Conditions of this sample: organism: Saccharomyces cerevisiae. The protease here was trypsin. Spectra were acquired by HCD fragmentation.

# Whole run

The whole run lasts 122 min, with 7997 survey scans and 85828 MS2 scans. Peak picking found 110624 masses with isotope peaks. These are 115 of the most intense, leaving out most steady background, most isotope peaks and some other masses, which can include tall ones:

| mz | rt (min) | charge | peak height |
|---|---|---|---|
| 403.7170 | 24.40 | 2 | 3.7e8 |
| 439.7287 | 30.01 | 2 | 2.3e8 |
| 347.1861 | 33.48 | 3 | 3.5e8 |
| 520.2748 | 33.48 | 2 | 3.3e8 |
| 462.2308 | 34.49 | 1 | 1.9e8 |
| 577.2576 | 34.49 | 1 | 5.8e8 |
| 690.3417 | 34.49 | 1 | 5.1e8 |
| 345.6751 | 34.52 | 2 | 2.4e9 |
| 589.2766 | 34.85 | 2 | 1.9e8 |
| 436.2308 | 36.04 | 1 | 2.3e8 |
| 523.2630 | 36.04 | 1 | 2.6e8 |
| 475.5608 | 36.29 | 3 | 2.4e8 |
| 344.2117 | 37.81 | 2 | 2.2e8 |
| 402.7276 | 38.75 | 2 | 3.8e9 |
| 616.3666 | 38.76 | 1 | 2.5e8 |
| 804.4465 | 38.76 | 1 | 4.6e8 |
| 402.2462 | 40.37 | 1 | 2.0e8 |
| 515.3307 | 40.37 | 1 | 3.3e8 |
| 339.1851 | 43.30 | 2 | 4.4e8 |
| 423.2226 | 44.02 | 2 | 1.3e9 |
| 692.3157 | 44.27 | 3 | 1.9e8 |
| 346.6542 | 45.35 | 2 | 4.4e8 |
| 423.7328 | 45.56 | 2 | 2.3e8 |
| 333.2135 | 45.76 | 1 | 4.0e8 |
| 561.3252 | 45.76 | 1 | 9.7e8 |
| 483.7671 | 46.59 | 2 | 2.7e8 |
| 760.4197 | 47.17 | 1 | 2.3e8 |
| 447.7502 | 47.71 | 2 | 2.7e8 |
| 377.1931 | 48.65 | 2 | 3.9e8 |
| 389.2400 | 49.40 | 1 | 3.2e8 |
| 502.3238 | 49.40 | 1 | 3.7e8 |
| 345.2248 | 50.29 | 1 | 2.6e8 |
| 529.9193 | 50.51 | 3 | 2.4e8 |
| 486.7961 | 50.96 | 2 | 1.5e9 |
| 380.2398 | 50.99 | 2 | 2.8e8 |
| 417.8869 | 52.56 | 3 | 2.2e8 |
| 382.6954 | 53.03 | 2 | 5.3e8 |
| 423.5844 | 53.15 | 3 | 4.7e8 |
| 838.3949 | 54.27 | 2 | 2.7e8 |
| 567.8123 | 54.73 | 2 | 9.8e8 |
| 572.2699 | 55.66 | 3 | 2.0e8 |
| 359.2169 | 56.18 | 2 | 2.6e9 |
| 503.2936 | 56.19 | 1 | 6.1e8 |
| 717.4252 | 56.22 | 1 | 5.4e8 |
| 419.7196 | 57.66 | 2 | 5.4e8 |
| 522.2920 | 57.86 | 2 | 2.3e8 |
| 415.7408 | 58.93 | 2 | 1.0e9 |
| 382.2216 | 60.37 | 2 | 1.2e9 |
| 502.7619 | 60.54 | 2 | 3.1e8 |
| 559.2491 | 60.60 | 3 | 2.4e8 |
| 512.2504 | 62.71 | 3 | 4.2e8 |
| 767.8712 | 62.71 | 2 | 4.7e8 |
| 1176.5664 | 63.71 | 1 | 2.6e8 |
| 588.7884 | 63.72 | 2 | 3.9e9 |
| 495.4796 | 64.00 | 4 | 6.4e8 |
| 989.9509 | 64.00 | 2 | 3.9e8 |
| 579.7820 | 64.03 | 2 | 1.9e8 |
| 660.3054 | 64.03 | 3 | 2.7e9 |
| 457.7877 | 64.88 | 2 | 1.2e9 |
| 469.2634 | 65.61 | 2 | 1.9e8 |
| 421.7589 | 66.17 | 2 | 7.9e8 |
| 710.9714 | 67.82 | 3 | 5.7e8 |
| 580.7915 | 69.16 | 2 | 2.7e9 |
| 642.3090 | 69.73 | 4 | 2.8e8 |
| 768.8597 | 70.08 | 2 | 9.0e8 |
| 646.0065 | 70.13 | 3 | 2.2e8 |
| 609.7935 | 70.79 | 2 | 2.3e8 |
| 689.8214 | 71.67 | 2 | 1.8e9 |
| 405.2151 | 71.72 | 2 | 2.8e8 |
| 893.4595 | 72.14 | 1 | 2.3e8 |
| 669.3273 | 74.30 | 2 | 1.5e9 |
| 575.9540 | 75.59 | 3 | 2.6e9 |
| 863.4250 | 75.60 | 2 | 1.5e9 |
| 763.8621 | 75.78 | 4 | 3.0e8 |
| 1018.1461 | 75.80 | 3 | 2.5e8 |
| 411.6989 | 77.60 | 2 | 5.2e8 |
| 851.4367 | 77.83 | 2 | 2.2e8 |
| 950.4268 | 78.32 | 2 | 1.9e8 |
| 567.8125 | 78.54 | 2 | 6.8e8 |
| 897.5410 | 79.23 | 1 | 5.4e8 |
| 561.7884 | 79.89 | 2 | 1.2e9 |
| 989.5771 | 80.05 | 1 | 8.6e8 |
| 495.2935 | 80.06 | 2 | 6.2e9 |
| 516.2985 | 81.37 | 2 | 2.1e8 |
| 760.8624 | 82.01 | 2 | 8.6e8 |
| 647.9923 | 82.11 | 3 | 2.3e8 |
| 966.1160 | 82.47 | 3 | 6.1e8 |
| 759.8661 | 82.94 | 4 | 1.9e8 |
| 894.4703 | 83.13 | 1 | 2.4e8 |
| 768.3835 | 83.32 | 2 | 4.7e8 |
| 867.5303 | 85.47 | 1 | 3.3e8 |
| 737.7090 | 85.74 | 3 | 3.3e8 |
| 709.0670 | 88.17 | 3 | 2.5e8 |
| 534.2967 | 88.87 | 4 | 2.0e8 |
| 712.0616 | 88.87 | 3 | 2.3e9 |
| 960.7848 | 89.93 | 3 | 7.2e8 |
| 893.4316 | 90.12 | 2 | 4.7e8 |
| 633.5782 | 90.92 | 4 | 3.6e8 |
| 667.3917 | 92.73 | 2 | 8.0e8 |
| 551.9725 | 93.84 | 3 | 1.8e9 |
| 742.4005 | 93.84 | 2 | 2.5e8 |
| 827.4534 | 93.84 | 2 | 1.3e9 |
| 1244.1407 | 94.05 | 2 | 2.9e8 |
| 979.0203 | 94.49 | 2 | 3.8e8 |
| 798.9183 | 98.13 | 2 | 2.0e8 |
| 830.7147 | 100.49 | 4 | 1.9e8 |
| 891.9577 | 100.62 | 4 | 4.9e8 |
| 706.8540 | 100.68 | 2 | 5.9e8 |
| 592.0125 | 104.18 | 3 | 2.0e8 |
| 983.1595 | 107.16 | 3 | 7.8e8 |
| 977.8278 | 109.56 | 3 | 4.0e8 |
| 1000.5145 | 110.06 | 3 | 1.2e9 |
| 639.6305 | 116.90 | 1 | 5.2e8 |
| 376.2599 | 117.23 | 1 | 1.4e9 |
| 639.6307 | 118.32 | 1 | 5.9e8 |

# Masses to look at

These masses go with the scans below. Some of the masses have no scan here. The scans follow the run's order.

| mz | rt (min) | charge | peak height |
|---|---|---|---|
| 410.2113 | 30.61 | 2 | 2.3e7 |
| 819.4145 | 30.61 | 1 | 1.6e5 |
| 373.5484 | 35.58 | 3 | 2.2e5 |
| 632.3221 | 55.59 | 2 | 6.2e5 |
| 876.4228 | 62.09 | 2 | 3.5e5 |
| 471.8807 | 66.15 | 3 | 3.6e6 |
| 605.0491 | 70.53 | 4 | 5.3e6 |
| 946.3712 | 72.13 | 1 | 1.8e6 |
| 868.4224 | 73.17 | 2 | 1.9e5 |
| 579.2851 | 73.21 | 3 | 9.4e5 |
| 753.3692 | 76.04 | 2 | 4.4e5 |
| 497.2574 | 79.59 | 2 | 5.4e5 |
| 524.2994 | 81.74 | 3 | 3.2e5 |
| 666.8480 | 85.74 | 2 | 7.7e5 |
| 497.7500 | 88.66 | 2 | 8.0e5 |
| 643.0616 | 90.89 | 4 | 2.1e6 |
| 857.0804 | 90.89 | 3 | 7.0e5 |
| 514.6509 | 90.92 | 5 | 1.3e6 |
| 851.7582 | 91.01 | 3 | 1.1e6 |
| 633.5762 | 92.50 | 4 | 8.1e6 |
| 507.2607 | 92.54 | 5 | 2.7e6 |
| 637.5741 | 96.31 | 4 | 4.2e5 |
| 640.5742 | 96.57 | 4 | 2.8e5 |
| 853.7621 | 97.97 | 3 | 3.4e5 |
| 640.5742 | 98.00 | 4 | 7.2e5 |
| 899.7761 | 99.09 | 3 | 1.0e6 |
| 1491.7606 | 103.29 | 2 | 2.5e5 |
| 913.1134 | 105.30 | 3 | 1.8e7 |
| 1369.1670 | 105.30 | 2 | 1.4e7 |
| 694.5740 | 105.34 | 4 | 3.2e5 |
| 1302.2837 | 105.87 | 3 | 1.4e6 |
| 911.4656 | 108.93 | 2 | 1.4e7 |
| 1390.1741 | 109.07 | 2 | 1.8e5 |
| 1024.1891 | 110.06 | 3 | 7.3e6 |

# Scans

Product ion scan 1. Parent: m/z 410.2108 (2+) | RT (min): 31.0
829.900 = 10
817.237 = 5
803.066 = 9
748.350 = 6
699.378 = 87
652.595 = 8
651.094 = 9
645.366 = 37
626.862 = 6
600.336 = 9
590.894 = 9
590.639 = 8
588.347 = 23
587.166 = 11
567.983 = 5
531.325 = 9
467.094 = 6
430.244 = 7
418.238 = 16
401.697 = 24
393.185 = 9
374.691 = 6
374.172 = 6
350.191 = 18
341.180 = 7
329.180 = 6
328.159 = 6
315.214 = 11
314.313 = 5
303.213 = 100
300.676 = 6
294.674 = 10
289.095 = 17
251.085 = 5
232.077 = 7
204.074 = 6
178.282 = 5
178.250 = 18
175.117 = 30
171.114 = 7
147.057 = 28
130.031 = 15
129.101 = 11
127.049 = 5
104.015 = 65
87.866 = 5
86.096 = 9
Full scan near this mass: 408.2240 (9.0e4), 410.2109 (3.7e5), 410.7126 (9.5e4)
Assignments: y1 at 175.117, y2 at 303.213, y3 at 418.238, y4 at 531.325, y5 at 588.347, y5++ at 294.674, y6 at 645.366, b2 at 232.077, b3 at 289.095, a1 at 147.057, precursor-NH3++ at 401.697, internal GI at 171.114, immonium L/I at 86.096
Possible peptides:
  C[+71.0371]GGIDKR - very likely, 90%

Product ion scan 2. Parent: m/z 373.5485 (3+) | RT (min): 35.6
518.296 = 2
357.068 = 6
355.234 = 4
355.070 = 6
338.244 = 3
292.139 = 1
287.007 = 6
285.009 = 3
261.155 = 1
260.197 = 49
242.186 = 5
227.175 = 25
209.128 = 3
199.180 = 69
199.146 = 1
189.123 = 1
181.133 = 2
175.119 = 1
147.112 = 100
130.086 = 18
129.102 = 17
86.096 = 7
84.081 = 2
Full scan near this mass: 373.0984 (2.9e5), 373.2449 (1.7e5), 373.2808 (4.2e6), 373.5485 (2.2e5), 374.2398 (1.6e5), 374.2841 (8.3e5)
Assignments: none
Possible peptides: unidentified

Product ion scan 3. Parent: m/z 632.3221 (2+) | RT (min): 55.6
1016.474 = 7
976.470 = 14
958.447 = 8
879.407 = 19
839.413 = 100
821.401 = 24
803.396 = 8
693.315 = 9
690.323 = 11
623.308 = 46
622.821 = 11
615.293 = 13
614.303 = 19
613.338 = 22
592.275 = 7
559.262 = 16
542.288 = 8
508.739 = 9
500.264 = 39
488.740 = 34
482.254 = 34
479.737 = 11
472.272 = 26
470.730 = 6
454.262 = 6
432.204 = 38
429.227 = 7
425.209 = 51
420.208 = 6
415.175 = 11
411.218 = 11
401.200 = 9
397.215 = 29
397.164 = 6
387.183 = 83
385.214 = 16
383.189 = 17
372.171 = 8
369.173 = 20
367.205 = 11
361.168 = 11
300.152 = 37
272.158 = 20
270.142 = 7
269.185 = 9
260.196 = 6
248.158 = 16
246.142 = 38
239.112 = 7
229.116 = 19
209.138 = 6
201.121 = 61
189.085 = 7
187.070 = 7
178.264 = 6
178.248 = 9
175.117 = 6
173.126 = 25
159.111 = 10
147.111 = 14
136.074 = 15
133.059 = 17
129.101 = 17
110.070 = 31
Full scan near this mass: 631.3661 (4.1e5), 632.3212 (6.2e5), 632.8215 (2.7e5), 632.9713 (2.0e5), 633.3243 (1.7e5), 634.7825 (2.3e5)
Assignments: y1 at 147.111, y2 at 248.158, y3 at 385.214, y7 at 839.413, y7++ at 420.208, y8 at 976.470, y8++ at 488.740, b2 at 189.085, b4 at 425.209, b8 at 879.407, b9 at 1016.474, b9++ at 508.739, b10++ at 559.262, y1-H2O at 129.101, y3-H2O at 367.205, y7-H2O at 821.401, y8-H2O at 958.447, y8-H2O++ at 479.737, b3-H2O at 270.142, a4 at 397.215, precursor-H2O++ at 623.308, internal PEIDHT at 693.315, immonium H at 110.070
Possible peptides:
  STVHPEIDHTK - near certain, 99%

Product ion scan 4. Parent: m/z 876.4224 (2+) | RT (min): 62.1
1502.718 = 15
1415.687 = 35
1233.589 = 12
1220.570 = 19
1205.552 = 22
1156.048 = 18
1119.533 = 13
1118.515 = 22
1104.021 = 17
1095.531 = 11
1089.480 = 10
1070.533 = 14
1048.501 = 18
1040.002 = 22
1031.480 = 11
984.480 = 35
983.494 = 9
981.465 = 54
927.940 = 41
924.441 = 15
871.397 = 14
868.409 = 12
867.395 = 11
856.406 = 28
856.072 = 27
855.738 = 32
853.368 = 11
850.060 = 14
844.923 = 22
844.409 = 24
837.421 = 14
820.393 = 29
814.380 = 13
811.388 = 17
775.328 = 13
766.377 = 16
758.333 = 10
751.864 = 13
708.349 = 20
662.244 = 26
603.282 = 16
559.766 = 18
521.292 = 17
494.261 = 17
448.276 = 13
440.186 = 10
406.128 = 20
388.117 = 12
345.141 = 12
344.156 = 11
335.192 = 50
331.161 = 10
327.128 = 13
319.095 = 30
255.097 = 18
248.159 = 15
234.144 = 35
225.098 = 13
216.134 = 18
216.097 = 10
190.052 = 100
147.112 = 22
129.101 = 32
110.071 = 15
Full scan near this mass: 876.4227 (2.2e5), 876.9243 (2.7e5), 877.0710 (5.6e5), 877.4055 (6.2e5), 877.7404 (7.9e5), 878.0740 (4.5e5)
Assignments: y1 at 147.112, y2 at 248.159, y4 at 448.276, y9 at 983.494, y10 at 1070.533, y11 at 1233.589, b2 at 216.134, b3 at 331.161, y1-H2O at 129.101
Possible peptides:
  SKDSTYSM[+15.9949]SSTLSLTK - very likely, 90%

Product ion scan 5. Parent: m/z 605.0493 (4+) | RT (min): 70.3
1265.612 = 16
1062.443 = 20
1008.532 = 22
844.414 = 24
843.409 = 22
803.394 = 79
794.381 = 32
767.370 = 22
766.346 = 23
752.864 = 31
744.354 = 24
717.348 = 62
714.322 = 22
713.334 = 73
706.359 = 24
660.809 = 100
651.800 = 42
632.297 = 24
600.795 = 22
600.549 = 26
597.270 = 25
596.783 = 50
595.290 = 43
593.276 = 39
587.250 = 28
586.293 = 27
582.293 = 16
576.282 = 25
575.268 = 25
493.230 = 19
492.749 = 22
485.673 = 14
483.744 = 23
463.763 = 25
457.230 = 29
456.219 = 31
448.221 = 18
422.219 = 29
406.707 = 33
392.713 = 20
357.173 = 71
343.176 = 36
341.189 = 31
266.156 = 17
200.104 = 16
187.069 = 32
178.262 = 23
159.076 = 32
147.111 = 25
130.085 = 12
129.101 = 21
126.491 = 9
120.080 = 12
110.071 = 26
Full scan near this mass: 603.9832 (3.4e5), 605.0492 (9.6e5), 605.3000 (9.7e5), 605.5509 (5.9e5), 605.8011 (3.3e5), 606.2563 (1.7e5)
Assignments: y1 at 147.111, y3 at 341.189, y4 at 456.219, y5 at 593.276, y6 at 706.359, y7 at 843.409, y7++ at 422.219, y11++ at 632.297, y12++ at 660.809, y13++ at 717.348, y14++ at 752.864, y15++ at 803.394, b2 at 187.069, b5 at 576.282, b6 at 713.334, b6++ at 357.173, b7++ at 406.707, b8++ at 457.230, b9++ at 492.749, y1-H2O at 129.101, y1-NH3 at 130.085, y5-H2O at 575.268, y12-H2O++ at 651.800, y14-NH3++ at 744.354, y16-NH3++ at 844.414, b7-H2O at 794.381, b8-H2O++ at 448.221, b9-H2O++ at 483.744, a2 at 159.076, precursor-H2O++++ at 600.549, precursor-NH3++++ at 600.795, immonium H at 110.071, immonium F at 120.080
Possible peptides:
  DANKFHVTALGGTFDHIHDGHK - near certain, 99%

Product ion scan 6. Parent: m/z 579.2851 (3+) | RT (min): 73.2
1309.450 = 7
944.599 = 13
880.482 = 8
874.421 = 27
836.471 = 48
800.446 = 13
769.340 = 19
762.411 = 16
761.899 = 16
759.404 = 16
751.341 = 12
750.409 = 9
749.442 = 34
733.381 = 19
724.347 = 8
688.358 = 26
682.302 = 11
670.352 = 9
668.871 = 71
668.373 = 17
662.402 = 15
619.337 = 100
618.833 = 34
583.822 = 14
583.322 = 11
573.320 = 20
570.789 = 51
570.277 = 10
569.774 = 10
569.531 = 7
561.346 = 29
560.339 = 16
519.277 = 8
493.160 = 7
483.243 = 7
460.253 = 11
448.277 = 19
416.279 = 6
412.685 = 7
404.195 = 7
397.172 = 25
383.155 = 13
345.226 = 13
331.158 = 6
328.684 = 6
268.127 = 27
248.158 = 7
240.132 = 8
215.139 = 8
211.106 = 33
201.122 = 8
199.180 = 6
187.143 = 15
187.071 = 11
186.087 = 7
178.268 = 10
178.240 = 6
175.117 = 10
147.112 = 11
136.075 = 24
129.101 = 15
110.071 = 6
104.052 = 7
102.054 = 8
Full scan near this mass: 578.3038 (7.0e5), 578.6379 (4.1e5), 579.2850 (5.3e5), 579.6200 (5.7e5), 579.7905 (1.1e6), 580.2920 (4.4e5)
Relative to scan 4, this peptide measures about 16.00 Da lighter. The peaks in common include scan 4's b3, y1, y2 and y4.
Assignments: y1 at 147.112, y2 at 248.158, y4 at 448.277, y6 at 662.402, y7 at 749.442, y8 at 836.471, b3 at 331.158, b6 at 682.302, b7 at 769.340, y1-H2O at 129.101, immonium M at 104.052, immonium Y at 136.075
Possible peptides:
  SKDSTYSMSSTLSLTK - near certain, 99%

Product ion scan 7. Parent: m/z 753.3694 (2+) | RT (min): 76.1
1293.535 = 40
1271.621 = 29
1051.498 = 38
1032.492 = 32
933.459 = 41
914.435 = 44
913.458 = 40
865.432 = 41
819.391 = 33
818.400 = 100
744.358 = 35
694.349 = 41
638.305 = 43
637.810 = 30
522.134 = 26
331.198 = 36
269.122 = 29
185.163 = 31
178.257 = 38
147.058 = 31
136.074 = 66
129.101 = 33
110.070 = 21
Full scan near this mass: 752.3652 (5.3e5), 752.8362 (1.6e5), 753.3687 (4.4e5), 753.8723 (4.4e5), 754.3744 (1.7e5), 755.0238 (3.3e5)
Assignments: y3 at 331.198, y7 at 818.400, y9 at 1032.492, b8 at 913.458, y1-H2O at 129.101, a2 at 185.163, precursor-H2O++ at 744.358
Possible peptides:
  VLC[+71.0371]SVDPQFDPSK - very likely, 90%

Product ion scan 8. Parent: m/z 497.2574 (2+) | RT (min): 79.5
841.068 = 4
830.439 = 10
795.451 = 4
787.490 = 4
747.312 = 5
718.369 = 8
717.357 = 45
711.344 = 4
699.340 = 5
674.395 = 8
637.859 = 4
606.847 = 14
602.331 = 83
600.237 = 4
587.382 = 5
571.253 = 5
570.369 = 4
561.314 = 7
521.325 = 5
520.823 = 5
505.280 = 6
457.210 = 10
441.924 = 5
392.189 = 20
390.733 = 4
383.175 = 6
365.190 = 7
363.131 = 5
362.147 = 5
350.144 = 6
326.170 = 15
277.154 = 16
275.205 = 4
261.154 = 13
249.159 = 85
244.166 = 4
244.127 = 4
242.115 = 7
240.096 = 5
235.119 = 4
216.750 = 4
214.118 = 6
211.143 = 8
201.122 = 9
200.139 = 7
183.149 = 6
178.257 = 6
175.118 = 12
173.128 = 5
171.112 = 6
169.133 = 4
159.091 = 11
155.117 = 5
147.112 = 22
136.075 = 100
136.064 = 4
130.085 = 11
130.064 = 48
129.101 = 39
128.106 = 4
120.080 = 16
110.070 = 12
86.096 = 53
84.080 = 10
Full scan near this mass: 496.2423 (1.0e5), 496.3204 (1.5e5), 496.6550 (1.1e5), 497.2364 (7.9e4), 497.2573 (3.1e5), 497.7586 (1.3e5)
Assignments: y1 at 147.112, y2 at 261.154, y4 at 505.280, y5 at 602.331, y6 at 717.357, y7 at 830.439, b2 at 277.154, y1-H2O at 129.101, y1-NH3 at 130.085, y2-NH3 at 244.127, y6-H2O at 699.340, a2 at 249.159, internal PL-CO at 183.149, internal PL at 211.143, internal LDP at 326.170, internal DPLM at 457.210, immonium K-NH3 at 84.080, immonium L/I at 86.096, immonium Y at 136.075
Possible peptides:
  YLDPLMNK - near certain, 99%
Likely also present: NIHPVIIIQALKK (3+, m/z 496.32): y2 at 275.205, b3 at 365.190, b5 at 561.314, y5 at 587.382, b6 at 674.395

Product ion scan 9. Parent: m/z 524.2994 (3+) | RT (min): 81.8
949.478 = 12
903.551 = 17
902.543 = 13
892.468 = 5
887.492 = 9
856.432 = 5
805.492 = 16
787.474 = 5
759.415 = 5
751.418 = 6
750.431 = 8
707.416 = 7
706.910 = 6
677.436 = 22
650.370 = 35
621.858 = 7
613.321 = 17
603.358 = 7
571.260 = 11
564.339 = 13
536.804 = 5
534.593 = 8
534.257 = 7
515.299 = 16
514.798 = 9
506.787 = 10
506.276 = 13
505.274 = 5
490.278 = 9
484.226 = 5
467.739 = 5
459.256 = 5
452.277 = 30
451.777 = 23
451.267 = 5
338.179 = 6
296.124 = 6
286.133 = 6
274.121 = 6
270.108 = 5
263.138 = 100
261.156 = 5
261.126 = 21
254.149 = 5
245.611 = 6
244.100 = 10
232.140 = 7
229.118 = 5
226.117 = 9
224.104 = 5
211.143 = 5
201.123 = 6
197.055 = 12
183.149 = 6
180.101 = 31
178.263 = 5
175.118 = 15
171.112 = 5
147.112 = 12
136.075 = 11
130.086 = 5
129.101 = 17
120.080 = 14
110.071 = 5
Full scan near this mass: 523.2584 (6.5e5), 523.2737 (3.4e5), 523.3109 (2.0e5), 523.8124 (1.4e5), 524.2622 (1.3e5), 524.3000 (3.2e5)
Assignments: y1 at 175.118, y4 at 490.278, y5 at 603.358, y6 at 750.431, y7 at 887.492, y9++ at 536.804, y11++ at 621.858, y13++ at 706.910, b13++ at 650.370, b3-H2O at 254.149, immonium H at 110.071, immonium F at 120.080, y13++ iso1 at 707.416
Possible peptides:
  GTIGGIGKHFLFAPR - near certain, 99%

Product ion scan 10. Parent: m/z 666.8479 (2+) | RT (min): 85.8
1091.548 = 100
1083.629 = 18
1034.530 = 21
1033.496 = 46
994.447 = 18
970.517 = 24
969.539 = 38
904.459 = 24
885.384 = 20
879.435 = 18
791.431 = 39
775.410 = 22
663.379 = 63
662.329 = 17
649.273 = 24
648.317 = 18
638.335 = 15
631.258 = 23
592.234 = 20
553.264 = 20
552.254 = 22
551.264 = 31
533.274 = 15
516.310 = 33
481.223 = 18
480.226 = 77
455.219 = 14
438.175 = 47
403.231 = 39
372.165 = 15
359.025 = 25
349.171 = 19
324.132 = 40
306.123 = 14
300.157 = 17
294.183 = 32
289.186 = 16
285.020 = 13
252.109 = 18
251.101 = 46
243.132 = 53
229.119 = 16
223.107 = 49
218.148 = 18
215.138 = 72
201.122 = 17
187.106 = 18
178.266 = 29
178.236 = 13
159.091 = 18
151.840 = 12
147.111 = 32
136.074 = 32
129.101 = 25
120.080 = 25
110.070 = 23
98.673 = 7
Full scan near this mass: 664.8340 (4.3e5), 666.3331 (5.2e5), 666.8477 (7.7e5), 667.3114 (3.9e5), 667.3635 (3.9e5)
Assignments: y1 at 147.111, y3 at 349.171, y6 at 662.329, y7 at 775.410, y8 at 904.459, y9 at 1033.496, b2 at 187.106, y1-H2O at 129.101
Possible peptides:
  VSIEEIEAIDSK - very likely, 90%

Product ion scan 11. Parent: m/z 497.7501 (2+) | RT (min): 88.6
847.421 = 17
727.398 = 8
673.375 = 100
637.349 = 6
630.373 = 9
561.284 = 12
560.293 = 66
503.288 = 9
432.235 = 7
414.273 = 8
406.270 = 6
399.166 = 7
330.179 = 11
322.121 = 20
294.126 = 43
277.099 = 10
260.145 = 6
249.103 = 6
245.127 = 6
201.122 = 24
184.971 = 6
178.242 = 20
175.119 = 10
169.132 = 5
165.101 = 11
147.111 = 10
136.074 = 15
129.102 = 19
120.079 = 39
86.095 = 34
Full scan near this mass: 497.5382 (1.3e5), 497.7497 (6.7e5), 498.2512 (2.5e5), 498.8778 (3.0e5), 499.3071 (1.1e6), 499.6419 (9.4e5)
Assignments: y1 at 175.119, y3 at 432.235, y5 at 560.293, y6 at 673.375, y7 at 847.421, b2 at 322.121, a2 at 294.126, immonium L/I at 86.095, immonium F at 120.079
Possible peptides:
  FC[+71.0371]LGAAWR - very likely, 90%

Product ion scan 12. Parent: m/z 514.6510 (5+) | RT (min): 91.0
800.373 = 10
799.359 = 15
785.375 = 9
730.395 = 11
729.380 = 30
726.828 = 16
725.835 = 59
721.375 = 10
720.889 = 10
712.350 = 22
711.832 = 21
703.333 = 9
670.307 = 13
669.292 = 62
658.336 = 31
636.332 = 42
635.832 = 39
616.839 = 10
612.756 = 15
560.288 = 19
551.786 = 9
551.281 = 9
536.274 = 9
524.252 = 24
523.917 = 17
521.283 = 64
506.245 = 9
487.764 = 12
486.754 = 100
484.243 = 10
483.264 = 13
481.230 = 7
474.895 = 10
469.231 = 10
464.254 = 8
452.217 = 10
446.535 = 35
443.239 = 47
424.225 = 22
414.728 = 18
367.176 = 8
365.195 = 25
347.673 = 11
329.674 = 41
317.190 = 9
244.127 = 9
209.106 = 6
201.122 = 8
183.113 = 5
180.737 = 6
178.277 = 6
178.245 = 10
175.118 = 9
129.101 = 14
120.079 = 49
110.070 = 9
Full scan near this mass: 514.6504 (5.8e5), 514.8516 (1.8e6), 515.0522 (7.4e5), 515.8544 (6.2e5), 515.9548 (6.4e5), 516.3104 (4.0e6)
Assignments: y1 at 175.118, y3 at 317.190, y4 at 464.254, y5 at 521.283, y6 at 658.336, y6++ at 329.674, y7 at 729.380, y7++ at 365.195, y8++ at 414.728, y9++ at 443.239, y10++ at 486.754, y11++ at 560.288, y12++ at 616.839, b9++ at 536.274, b11++ at 669.292, b11+++ at 446.535, b12++ at 725.835, b13++ at 799.359, y7-NH3 at 712.350, y11-H2O++ at 551.281, internal KD at 244.127, immonium H at 110.070, immonium F at 120.079, y11-H2O++ iso1 at 551.786
Possible peptides:
  LKDNHATYQLDLFSGVAHGFAAR, carrying a calcium ion in place of two protons (+37.947 Da) at an undetermined site - very likely, 90%

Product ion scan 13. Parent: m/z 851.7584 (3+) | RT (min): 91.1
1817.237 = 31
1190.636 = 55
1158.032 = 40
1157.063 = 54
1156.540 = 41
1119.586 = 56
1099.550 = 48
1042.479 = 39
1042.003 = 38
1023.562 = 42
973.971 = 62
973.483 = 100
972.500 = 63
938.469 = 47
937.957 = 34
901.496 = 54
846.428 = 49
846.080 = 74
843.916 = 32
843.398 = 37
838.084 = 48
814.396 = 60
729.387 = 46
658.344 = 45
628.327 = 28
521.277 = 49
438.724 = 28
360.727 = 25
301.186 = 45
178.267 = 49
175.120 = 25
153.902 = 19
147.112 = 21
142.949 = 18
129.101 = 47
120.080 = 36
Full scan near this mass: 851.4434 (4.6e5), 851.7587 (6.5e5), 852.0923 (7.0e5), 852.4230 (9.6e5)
Assignments: y1 at 175.120, y5 at 521.277, y6 at 658.344, y7 at 729.387, y10 at 972.500, y11 at 1119.586, y17++ at 937.957, y18++ at 973.483, y19++ at 1042.003, y21++ at 1156.540, precursor-NH3+++ at 846.080, immonium F at 120.080
Possible peptides:
  LKDNHATYQLDLFSGVAHGFAAR and a sodium ion in place of a proton (+21.982 Da), position not fixed by the fragments - toss-up, 40%

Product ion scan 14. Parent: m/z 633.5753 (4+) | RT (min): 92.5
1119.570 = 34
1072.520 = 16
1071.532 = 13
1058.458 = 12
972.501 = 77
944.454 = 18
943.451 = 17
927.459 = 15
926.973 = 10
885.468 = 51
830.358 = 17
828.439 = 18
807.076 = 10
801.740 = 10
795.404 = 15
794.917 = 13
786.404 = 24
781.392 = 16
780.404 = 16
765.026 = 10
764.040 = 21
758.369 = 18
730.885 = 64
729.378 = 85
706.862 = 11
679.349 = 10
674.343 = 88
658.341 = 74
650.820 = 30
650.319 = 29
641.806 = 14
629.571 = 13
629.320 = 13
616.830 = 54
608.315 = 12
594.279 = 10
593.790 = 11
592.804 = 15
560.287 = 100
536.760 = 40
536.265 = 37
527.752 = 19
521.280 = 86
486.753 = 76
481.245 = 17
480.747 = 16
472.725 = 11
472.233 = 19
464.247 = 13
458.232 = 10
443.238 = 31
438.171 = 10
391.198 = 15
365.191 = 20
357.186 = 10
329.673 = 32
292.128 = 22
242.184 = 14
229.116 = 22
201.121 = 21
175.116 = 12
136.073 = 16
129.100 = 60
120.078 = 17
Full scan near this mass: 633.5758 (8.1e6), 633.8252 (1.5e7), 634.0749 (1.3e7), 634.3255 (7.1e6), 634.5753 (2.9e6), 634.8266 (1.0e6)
Relative to scan 12, the neutral mass is about 37.95 Da lighter. Shared peaks include that scan's y6, y6++, y7, y7++, y9++, y10++, y11++ and y12++. Moved by the same mass, divided by the ion's charge: scan 12's b11++ to 650.319, b12++ to 706.862.
Assignments: y1 at 175.116, y5 at 521.280, y6 at 658.341, y6++ at 329.673, y7 at 729.378, y7++ at 365.191, y8 at 828.439, y9 at 885.468, y9++ at 443.238, y10 at 972.501, y10++ at 486.753, y11 at 1119.570, y11++ at 560.287, y12++ at 616.830, y13++ at 674.343, y14++ at 730.885, y15++ at 794.917, y17++ at 926.973, y21+++ at 764.040, b2 at 242.184, b5 at 608.315, b6 at 679.349, b7 at 780.404, b8 at 943.451, b8++ at 472.233, b9 at 1071.532, b9++ at 536.265, b10++ at 592.804, b11++ at 650.319, b12++ at 706.862, b22+++ at 786.404, b9-NH3++ at 527.752, b11-NH3++ at 641.806, precursor-NH3++++ at 629.320, internal LD-CO at 201.121, internal LD at 229.116, internal YQ at 292.128, internal FSGV at 391.198, internal DNHA at 438.171, immonium F at 120.078, immonium Y at 136.073, precursor-NH3++++ iso1 at 629.571, b11++ iso1 at 650.820, b8 iso1 at 944.454
Possible peptides:
  LKDNHATYQLDLFSGVAHGFAAR - near certain, 99%

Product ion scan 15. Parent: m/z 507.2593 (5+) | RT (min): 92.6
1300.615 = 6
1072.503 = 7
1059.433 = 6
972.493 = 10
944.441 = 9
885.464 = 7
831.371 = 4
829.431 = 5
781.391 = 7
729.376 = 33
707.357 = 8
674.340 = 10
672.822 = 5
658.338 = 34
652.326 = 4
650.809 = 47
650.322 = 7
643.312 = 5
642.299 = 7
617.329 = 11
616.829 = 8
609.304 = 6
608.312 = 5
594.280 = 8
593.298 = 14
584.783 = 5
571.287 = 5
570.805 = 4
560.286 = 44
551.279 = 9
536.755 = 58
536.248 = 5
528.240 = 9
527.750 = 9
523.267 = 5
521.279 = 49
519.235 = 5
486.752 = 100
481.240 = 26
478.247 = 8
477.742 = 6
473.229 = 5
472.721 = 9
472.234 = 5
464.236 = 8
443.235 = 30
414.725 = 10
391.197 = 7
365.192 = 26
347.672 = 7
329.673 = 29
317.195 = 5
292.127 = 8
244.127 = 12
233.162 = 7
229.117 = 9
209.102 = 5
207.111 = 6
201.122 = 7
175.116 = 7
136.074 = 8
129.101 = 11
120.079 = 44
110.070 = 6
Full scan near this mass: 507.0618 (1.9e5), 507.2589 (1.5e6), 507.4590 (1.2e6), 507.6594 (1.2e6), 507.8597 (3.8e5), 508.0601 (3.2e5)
Relative to scan 14, the neutral mass is about 0.99 Da heavier. Recurring here: that scan's y7++, y9, y9++, y10, y10++, y11++, y12++ and y13++. Moved by the same mass, divided by the ion's charge: that scan's b5 to 609.304, b7 to 781.391, b8 to 944.441, b8++ to 472.721, b9 to 1072.503.
Assignments: y1 at 175.116, y3 at 317.195, y5 at 521.279, y6 at 658.338, y6++ at 329.673, y7 at 729.376, y7++ at 365.192, y8++ at 414.725, y9 at 885.464, y9++ at 443.235, y10 at 972.493, y10++ at 486.752, y11++ at 560.286, y12++ at 616.829, y13++ at 674.340, b4 at 472.234, b5 at 609.304, b7 at 781.391, b7++ at 391.197, b8 at 944.441, b8++ at 472.721, b9 at 1072.503, b9++ at 536.755, b10++ at 593.298, b11 at 1300.615, b11++ at 650.809, b12++ at 707.357, y10-H2O++ at 477.742, y11-H2O++ at 551.279, y12-NH3++ at 608.312, b9-H2O++ at 527.750, b9-NH3++ at 528.240, b10-NH3++ at 584.783, b11-NH3++ at 642.299, internal LD-CO at 201.122, internal HA at 209.102, internal LD at 229.117, internal KD at 244.127, internal YQ at 292.127, immonium H at 110.070, immonium F at 120.079, immonium Y at 136.074, y12++ iso1 at 617.329
Possible peptides:
  LKDN[+0.9840]HATYQLDLFSGVAHGFAAR - very likely, 90%

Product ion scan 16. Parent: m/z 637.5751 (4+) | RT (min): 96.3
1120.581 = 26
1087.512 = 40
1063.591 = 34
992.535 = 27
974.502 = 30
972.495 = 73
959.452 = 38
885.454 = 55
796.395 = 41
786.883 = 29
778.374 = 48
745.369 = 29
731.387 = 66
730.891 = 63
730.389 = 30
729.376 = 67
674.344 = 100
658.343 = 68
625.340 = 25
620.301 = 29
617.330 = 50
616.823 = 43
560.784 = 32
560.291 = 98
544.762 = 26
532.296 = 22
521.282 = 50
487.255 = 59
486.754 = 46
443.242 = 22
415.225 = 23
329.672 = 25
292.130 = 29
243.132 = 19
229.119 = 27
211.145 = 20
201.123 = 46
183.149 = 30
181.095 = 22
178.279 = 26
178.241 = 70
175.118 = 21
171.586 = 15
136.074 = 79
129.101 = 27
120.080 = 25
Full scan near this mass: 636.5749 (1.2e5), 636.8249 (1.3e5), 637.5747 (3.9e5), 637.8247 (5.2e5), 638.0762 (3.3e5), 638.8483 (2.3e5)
Assignments: y1 at 175.118, y5 at 521.282, y6 at 658.343, y6++ at 329.672, y7 at 729.376, y9 at 885.454, y9++ at 443.242, y10 at 972.495, y10++ at 486.754, y11++ at 560.291, y12++ at 616.823, y13++ at 674.344, y14++ at 730.891, b7 at 796.395, b8 at 959.452, b9 at 1087.512, b7-H2O at 778.374, internal LD-CO at 201.123, internal LD at 229.119, internal YQ at 292.130, immonium F at 120.080, immonium Y at 136.074, y12++ iso1 at 617.330, y14++ iso1 at 731.387
Possible peptides:
  LKDNH[+15.9949]ATYQLDLFSGVAHGFAAR - toss-up, 50%

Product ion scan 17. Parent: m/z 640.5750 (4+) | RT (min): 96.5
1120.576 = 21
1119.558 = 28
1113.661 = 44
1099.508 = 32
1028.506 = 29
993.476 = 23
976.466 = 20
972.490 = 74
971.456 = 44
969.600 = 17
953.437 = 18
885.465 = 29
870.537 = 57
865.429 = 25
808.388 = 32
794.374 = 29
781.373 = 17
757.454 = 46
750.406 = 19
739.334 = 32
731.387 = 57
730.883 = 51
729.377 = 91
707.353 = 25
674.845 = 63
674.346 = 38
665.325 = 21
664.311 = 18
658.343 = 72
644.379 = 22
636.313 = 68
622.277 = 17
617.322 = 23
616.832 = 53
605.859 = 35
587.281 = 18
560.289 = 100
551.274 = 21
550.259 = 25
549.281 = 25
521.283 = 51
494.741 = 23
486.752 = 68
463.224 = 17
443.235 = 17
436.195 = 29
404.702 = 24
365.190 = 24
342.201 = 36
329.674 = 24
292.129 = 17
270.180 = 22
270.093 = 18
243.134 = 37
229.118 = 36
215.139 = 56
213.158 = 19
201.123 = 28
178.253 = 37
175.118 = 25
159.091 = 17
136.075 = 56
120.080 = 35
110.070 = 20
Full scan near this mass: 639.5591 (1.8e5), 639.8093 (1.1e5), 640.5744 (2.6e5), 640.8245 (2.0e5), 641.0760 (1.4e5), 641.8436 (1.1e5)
Compared with scan 14, the neutral mass is about 28.00 Da heavier. Shared peaks include scan 14's y9++, y10, y10++, y11, y11++, y12++, y13++ and y14++. Shifted by that mass: that scan's b2 to 270.180, b5 to 636.313, b6 to 707.353, b7 to 808.388, b8 to 971.456.
Assignments: y1 at 175.118, y5 at 521.283, y6 at 658.343, y6++ at 329.674, y7 at 729.377, y7++ at 365.190, y9 at 885.465, y9++ at 443.235, y10 at 972.490, y10++ at 486.752, y11 at 1119.558, y11++ at 560.289, y12++ at 616.832, y13++ at 674.346, y14++ at 730.883, b2 at 270.180, b5 at 636.313, b6 at 707.353, b7 at 808.388, b7++ at 404.702, b8 at 971.456, b9 at 1099.508, b9++ at 550.259, b11++ at 664.311, y11-H2O++ at 551.274, y13-H2O++ at 665.325, b8-H2O at 953.437, internal LD-CO at 201.123, internal LD at 229.118, internal YQ at 292.129, internal LDL at 342.201, immonium H at 110.070, immonium F at 120.080, immonium Y at 136.075, y13++ iso1 at 674.845, y14++ iso1 at 731.387
Possible peptides:
  [+27.9949]-LKDNHATYQLDLFSGVAHGFAAR - likely, 80%

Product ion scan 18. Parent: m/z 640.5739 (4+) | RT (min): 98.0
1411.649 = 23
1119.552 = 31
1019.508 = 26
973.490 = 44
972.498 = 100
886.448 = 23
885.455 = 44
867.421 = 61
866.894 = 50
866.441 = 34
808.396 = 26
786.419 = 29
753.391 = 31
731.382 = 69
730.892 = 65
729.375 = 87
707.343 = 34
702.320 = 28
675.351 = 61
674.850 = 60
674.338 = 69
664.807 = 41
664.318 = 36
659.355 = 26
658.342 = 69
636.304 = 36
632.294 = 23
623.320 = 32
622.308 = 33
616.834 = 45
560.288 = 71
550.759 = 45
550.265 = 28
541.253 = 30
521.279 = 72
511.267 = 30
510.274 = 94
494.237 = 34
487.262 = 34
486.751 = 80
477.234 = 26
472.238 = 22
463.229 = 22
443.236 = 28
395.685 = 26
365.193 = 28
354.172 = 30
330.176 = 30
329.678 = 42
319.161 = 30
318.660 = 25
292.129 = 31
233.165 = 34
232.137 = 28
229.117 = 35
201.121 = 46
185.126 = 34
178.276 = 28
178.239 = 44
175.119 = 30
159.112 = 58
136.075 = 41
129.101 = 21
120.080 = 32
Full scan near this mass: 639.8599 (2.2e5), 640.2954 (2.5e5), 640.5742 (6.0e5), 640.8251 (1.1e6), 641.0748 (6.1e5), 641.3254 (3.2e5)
Compared with scan 14, the neutral mass is about 27.99 Da heavier. The peaks in common include that scan's y9++, y10, y10++, y11, y11++, y12++, y13++ and y14++. Moved by the same mass, divided by the ion's charge: that scan's b5 to 636.304, b6 to 707.343, b7 to 808.396, b9++ to 550.265, b11++ to 664.318.
Assignments: y1 at 175.119, y5 at 521.279, y6 at 658.342, y6++ at 329.678, y7 at 729.375, y7++ at 365.193, y9 at 885.455, y9++ at 443.236, y10 at 972.498, y10++ at 486.751, y11 at 1119.552, y11++ at 560.288, y12++ at 616.834, y13++ at 674.338, y14++ at 730.892, b5 at 636.304, b5++ at 318.660, b6 at 707.343, b6++ at 354.172, b7 at 808.396, b9++ at 550.265, b11++ at 664.318, b8-H2O++ at 477.234, b9-H2O++ at 541.253, internal LD-CO at 201.121, internal LD at 229.117, internal YQ at 292.129, immonium F at 120.080, immonium Y at 136.075
Possible peptides:
  [+27.9949]-LKDNHATYQLDLFSGVAHGFAAR - very likely, 85%

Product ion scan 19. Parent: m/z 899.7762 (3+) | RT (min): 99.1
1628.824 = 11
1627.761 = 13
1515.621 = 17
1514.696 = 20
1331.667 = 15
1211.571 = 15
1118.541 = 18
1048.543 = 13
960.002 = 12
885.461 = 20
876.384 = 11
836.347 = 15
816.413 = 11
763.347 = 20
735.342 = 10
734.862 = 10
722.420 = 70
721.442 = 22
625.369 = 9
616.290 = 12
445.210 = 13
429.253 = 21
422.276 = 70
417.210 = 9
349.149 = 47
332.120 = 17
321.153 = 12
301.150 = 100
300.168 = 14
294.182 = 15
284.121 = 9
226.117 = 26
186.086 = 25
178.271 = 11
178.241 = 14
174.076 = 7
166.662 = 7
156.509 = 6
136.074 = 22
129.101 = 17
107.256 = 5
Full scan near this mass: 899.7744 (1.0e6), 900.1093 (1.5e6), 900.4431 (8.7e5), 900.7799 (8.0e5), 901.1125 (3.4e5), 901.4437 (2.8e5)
Assignments: y3 at 301.150, y6 at 625.369, y7 at 722.420, y9 at 1048.543, y19++ at 1118.541, b2 at 186.086, b3 at 349.149, y3-NH3 at 284.121, b3-NH3 at 332.120, b4-NH3 at 445.210, b7-NH3 at 763.347, b13-NH3++ at 735.342, a3 at 321.153, internal PQ at 226.117, internal PPV at 294.182, internal PPVK at 422.276, immonium Y at 136.074
Possible peptides:
  QGYLGNFVNNEIHYYYPPVKPQG - very likely, 90%

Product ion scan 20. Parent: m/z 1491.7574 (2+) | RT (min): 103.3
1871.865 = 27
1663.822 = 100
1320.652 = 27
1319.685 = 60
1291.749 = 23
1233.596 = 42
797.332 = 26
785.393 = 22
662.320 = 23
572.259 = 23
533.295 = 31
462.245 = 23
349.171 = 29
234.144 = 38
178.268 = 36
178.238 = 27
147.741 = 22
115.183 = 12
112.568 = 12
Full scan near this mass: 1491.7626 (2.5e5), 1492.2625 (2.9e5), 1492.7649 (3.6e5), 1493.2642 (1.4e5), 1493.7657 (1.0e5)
Assignments: y2 at 234.144, y3 at 349.171, y5 at 533.295, y11 at 1233.596, y15 at 1663.822, b9 at 785.393, b15 at 1319.685
Possible peptides:
  ISGDGGLANAAAIAHPSFVSIEEIEAIDSK - toss-up, 60%

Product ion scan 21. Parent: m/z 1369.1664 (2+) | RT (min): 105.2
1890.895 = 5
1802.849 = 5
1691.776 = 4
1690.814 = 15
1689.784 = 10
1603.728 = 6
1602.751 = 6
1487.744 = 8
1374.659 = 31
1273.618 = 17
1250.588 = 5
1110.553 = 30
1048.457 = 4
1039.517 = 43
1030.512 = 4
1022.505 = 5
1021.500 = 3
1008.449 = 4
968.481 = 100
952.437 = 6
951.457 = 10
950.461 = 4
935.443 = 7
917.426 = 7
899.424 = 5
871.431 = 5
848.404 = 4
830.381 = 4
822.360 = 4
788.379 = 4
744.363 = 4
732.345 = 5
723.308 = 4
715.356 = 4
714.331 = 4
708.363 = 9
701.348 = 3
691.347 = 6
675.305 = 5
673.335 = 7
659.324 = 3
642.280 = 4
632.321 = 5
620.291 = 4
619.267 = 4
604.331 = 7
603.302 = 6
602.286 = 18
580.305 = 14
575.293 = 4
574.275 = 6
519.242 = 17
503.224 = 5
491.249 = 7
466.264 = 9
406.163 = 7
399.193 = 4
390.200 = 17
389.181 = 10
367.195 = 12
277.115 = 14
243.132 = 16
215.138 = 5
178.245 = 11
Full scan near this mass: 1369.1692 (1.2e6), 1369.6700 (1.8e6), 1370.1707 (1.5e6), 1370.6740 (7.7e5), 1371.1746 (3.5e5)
Assignments: y3 at 367.195, y4 at 466.264, y5 at 580.305, y6 at 708.363, y7 at 871.431, y8 at 968.481, y9 at 1039.517, y10 at 1110.553, y11 at 1273.618, y12 at 1374.659, y13 at 1487.744, y14 at 1602.751, y15 at 1689.784, b2 at 243.132, b3 at 390.200, b4 at 519.242, b5 at 632.321, b7 at 848.404, b8 at 935.443, b11 at 1250.588, y6-NH3 at 691.347, y8-NH3 at 951.457, b6-H2O at 715.356, b7-H2O at 830.381, b8-H2O at 917.426, b9-H2O at 1030.512, a2 at 215.138, a4 at 491.249, a5 at 604.331, internal EF at 277.115, internal PYQ at 389.181, internal PYQN at 503.224, internal PYQNV at 602.286
Possible peptides:
  LEFELTDSLSDITYAAPYQNVGYK - near certain, 99%

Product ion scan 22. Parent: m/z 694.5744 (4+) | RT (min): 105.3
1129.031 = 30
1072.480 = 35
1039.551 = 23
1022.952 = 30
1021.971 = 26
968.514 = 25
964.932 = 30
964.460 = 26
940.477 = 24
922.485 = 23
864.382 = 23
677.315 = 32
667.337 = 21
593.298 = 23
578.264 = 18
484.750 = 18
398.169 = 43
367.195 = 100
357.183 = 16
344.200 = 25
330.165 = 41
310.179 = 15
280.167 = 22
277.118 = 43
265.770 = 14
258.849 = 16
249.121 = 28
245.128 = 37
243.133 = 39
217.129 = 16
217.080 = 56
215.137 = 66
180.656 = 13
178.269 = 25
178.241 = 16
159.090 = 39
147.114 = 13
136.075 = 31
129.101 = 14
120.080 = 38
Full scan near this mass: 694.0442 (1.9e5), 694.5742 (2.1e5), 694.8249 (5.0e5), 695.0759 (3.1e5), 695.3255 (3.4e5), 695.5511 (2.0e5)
Assignments: y1 at 147.114, y2 at 310.179, y3 at 367.195, y8++ at 484.750, y15++ at 864.382, y17++ at 964.460, y18++ at 1021.971, y19++ at 1072.480, y20++ at 1129.031, b2 at 243.133, a2 at 215.137, immonium F at 120.080, immonium Y at 136.075
Possible peptides:
  LEFELTDSLSDITYAAPYQNVGYK plus a calcium ion in place of two protons (+37.947 Da), site not determined - toss-up, 40%

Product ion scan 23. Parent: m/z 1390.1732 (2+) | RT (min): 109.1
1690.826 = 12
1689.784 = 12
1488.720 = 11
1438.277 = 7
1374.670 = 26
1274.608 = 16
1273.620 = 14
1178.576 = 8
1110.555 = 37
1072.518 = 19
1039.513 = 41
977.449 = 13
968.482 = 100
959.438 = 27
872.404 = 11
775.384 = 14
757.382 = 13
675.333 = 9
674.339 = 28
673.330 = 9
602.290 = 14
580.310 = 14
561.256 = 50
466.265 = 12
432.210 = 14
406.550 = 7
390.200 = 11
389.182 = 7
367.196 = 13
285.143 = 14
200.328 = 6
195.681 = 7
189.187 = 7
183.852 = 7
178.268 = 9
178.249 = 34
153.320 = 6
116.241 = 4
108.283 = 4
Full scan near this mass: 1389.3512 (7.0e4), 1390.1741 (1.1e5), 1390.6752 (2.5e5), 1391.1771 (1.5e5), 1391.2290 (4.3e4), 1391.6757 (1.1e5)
Compared with scan 21, this peptide measures about 42.01 Da heavier. Recurring here: scan 21's y4, y5, y8, y9, y10, y11, y12 and y15. Moved by the same mass: that scan's b2 to 285.143, b3 to 432.210, b4 to 561.256, b5 to 674.339, b8 to 977.449.
Assignments: y3 at 367.196, y4 at 466.265, y5 at 580.310, y8 at 968.482, y9 at 1039.513, y10 at 1110.555, y11 at 1273.620, y12 at 1374.670, y15 at 1689.784, b2 at 285.143, b3 at 432.210, b4 at 561.256, b5 at 674.339, b6 at 775.384, b8 at 977.449, b6-H2O at 757.382, b7-H2O at 872.404, b8-H2O at 959.438, b9-H2O at 1072.518, b13-H2O at 1488.720, internal PYQ at 389.182, internal FEL at 390.200, internal PYQNV at 602.290
Possible peptides:
  [+42.0106]-LEFELTDSLSDITYAAPYQNVGYK - very likely, 90%

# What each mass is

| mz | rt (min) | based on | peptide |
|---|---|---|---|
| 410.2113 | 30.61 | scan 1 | C[+71.0371]GGIDKR |
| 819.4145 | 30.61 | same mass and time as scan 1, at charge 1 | C[+71.0371]GGIDKR |
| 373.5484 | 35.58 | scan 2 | unknown |
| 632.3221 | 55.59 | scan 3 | STVHPEIDHTK |
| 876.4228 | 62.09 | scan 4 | SKDSTYSM[+15.9949]SSTLSLTK |
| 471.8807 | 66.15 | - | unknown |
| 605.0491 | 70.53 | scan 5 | DANKFHVTALGGTFDHIHDGHK |
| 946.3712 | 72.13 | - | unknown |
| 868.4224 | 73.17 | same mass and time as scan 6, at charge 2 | SKDSTYSMSSTLSLTK |
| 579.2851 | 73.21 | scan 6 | SKDSTYSMSSTLSLTK |
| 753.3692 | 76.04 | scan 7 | VLC[+71.0371]SVDPQFDPSK |
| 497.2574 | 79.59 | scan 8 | YLDPLMNK |
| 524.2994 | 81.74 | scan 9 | GTIGGIGKHFLFAPR |
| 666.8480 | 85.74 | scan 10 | VSIEEIEAIDSK |
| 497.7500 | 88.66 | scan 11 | FC[+71.0371]LGAAWR |
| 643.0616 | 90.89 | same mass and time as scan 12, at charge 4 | LKDNHATYQLDLFSGVAHGFAAR plus a calcium ion in place of two protons (+37.947 Da), site not determined |
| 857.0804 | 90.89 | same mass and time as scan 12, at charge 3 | LKDNHATYQLDLFSGVAHGFAAR, carrying a calcium ion in place of two protons (+37.947 Da) at an undetermined site |
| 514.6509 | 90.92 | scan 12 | LKDNHATYQLDLFSGVAHGFAAR with a calcium ion in place of two protons (+37.947 Da) (unlocalised) |
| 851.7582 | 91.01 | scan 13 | LKDNHATYQLDLFSGVAHGFAAR plus a sodium ion in place of a proton (+21.982 Da), site not determined (only a guess) |
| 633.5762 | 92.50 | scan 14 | LKDNHATYQLDLFSGVAHGFAAR |
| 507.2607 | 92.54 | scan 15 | LKDN[+0.9840]HATYQLDLFSGVAHGFAAR |
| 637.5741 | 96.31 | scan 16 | LKDNH[+15.9949]ATYQLDLFSGVAHGFAAR (only a guess) |
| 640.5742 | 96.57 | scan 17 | [+27.9949]-LKDNHATYQLDLFSGVAHGFAAR (uncertain) |
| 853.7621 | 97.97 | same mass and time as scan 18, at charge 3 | [+27.9949]-LKDNHATYQLDLFSGVAHGFAAR |
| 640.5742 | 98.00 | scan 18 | [+27.9949]-LKDNHATYQLDLFSGVAHGFAAR |
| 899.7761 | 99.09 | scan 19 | QGYLGNFVNNEIHYYYPPVKPQG |
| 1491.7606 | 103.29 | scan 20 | ISGDGGLANAAAIAHPSFVSIEEIEAIDSK (uncertain) |
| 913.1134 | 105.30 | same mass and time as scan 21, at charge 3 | LEFELTDSLSDITYAAPYQNVGYK |
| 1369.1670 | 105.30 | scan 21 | LEFELTDSLSDITYAAPYQNVGYK |
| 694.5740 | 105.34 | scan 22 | LEFELTDSLSDITYAAPYQNVGYK and a calcium ion in place of two protons (+37.947 Da), position not fixed by the fragments (only a guess) |
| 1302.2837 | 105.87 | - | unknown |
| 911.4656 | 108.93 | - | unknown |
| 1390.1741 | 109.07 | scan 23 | [+42.0106]-LEFELTDSLSDITYAAPYQNVGYK |
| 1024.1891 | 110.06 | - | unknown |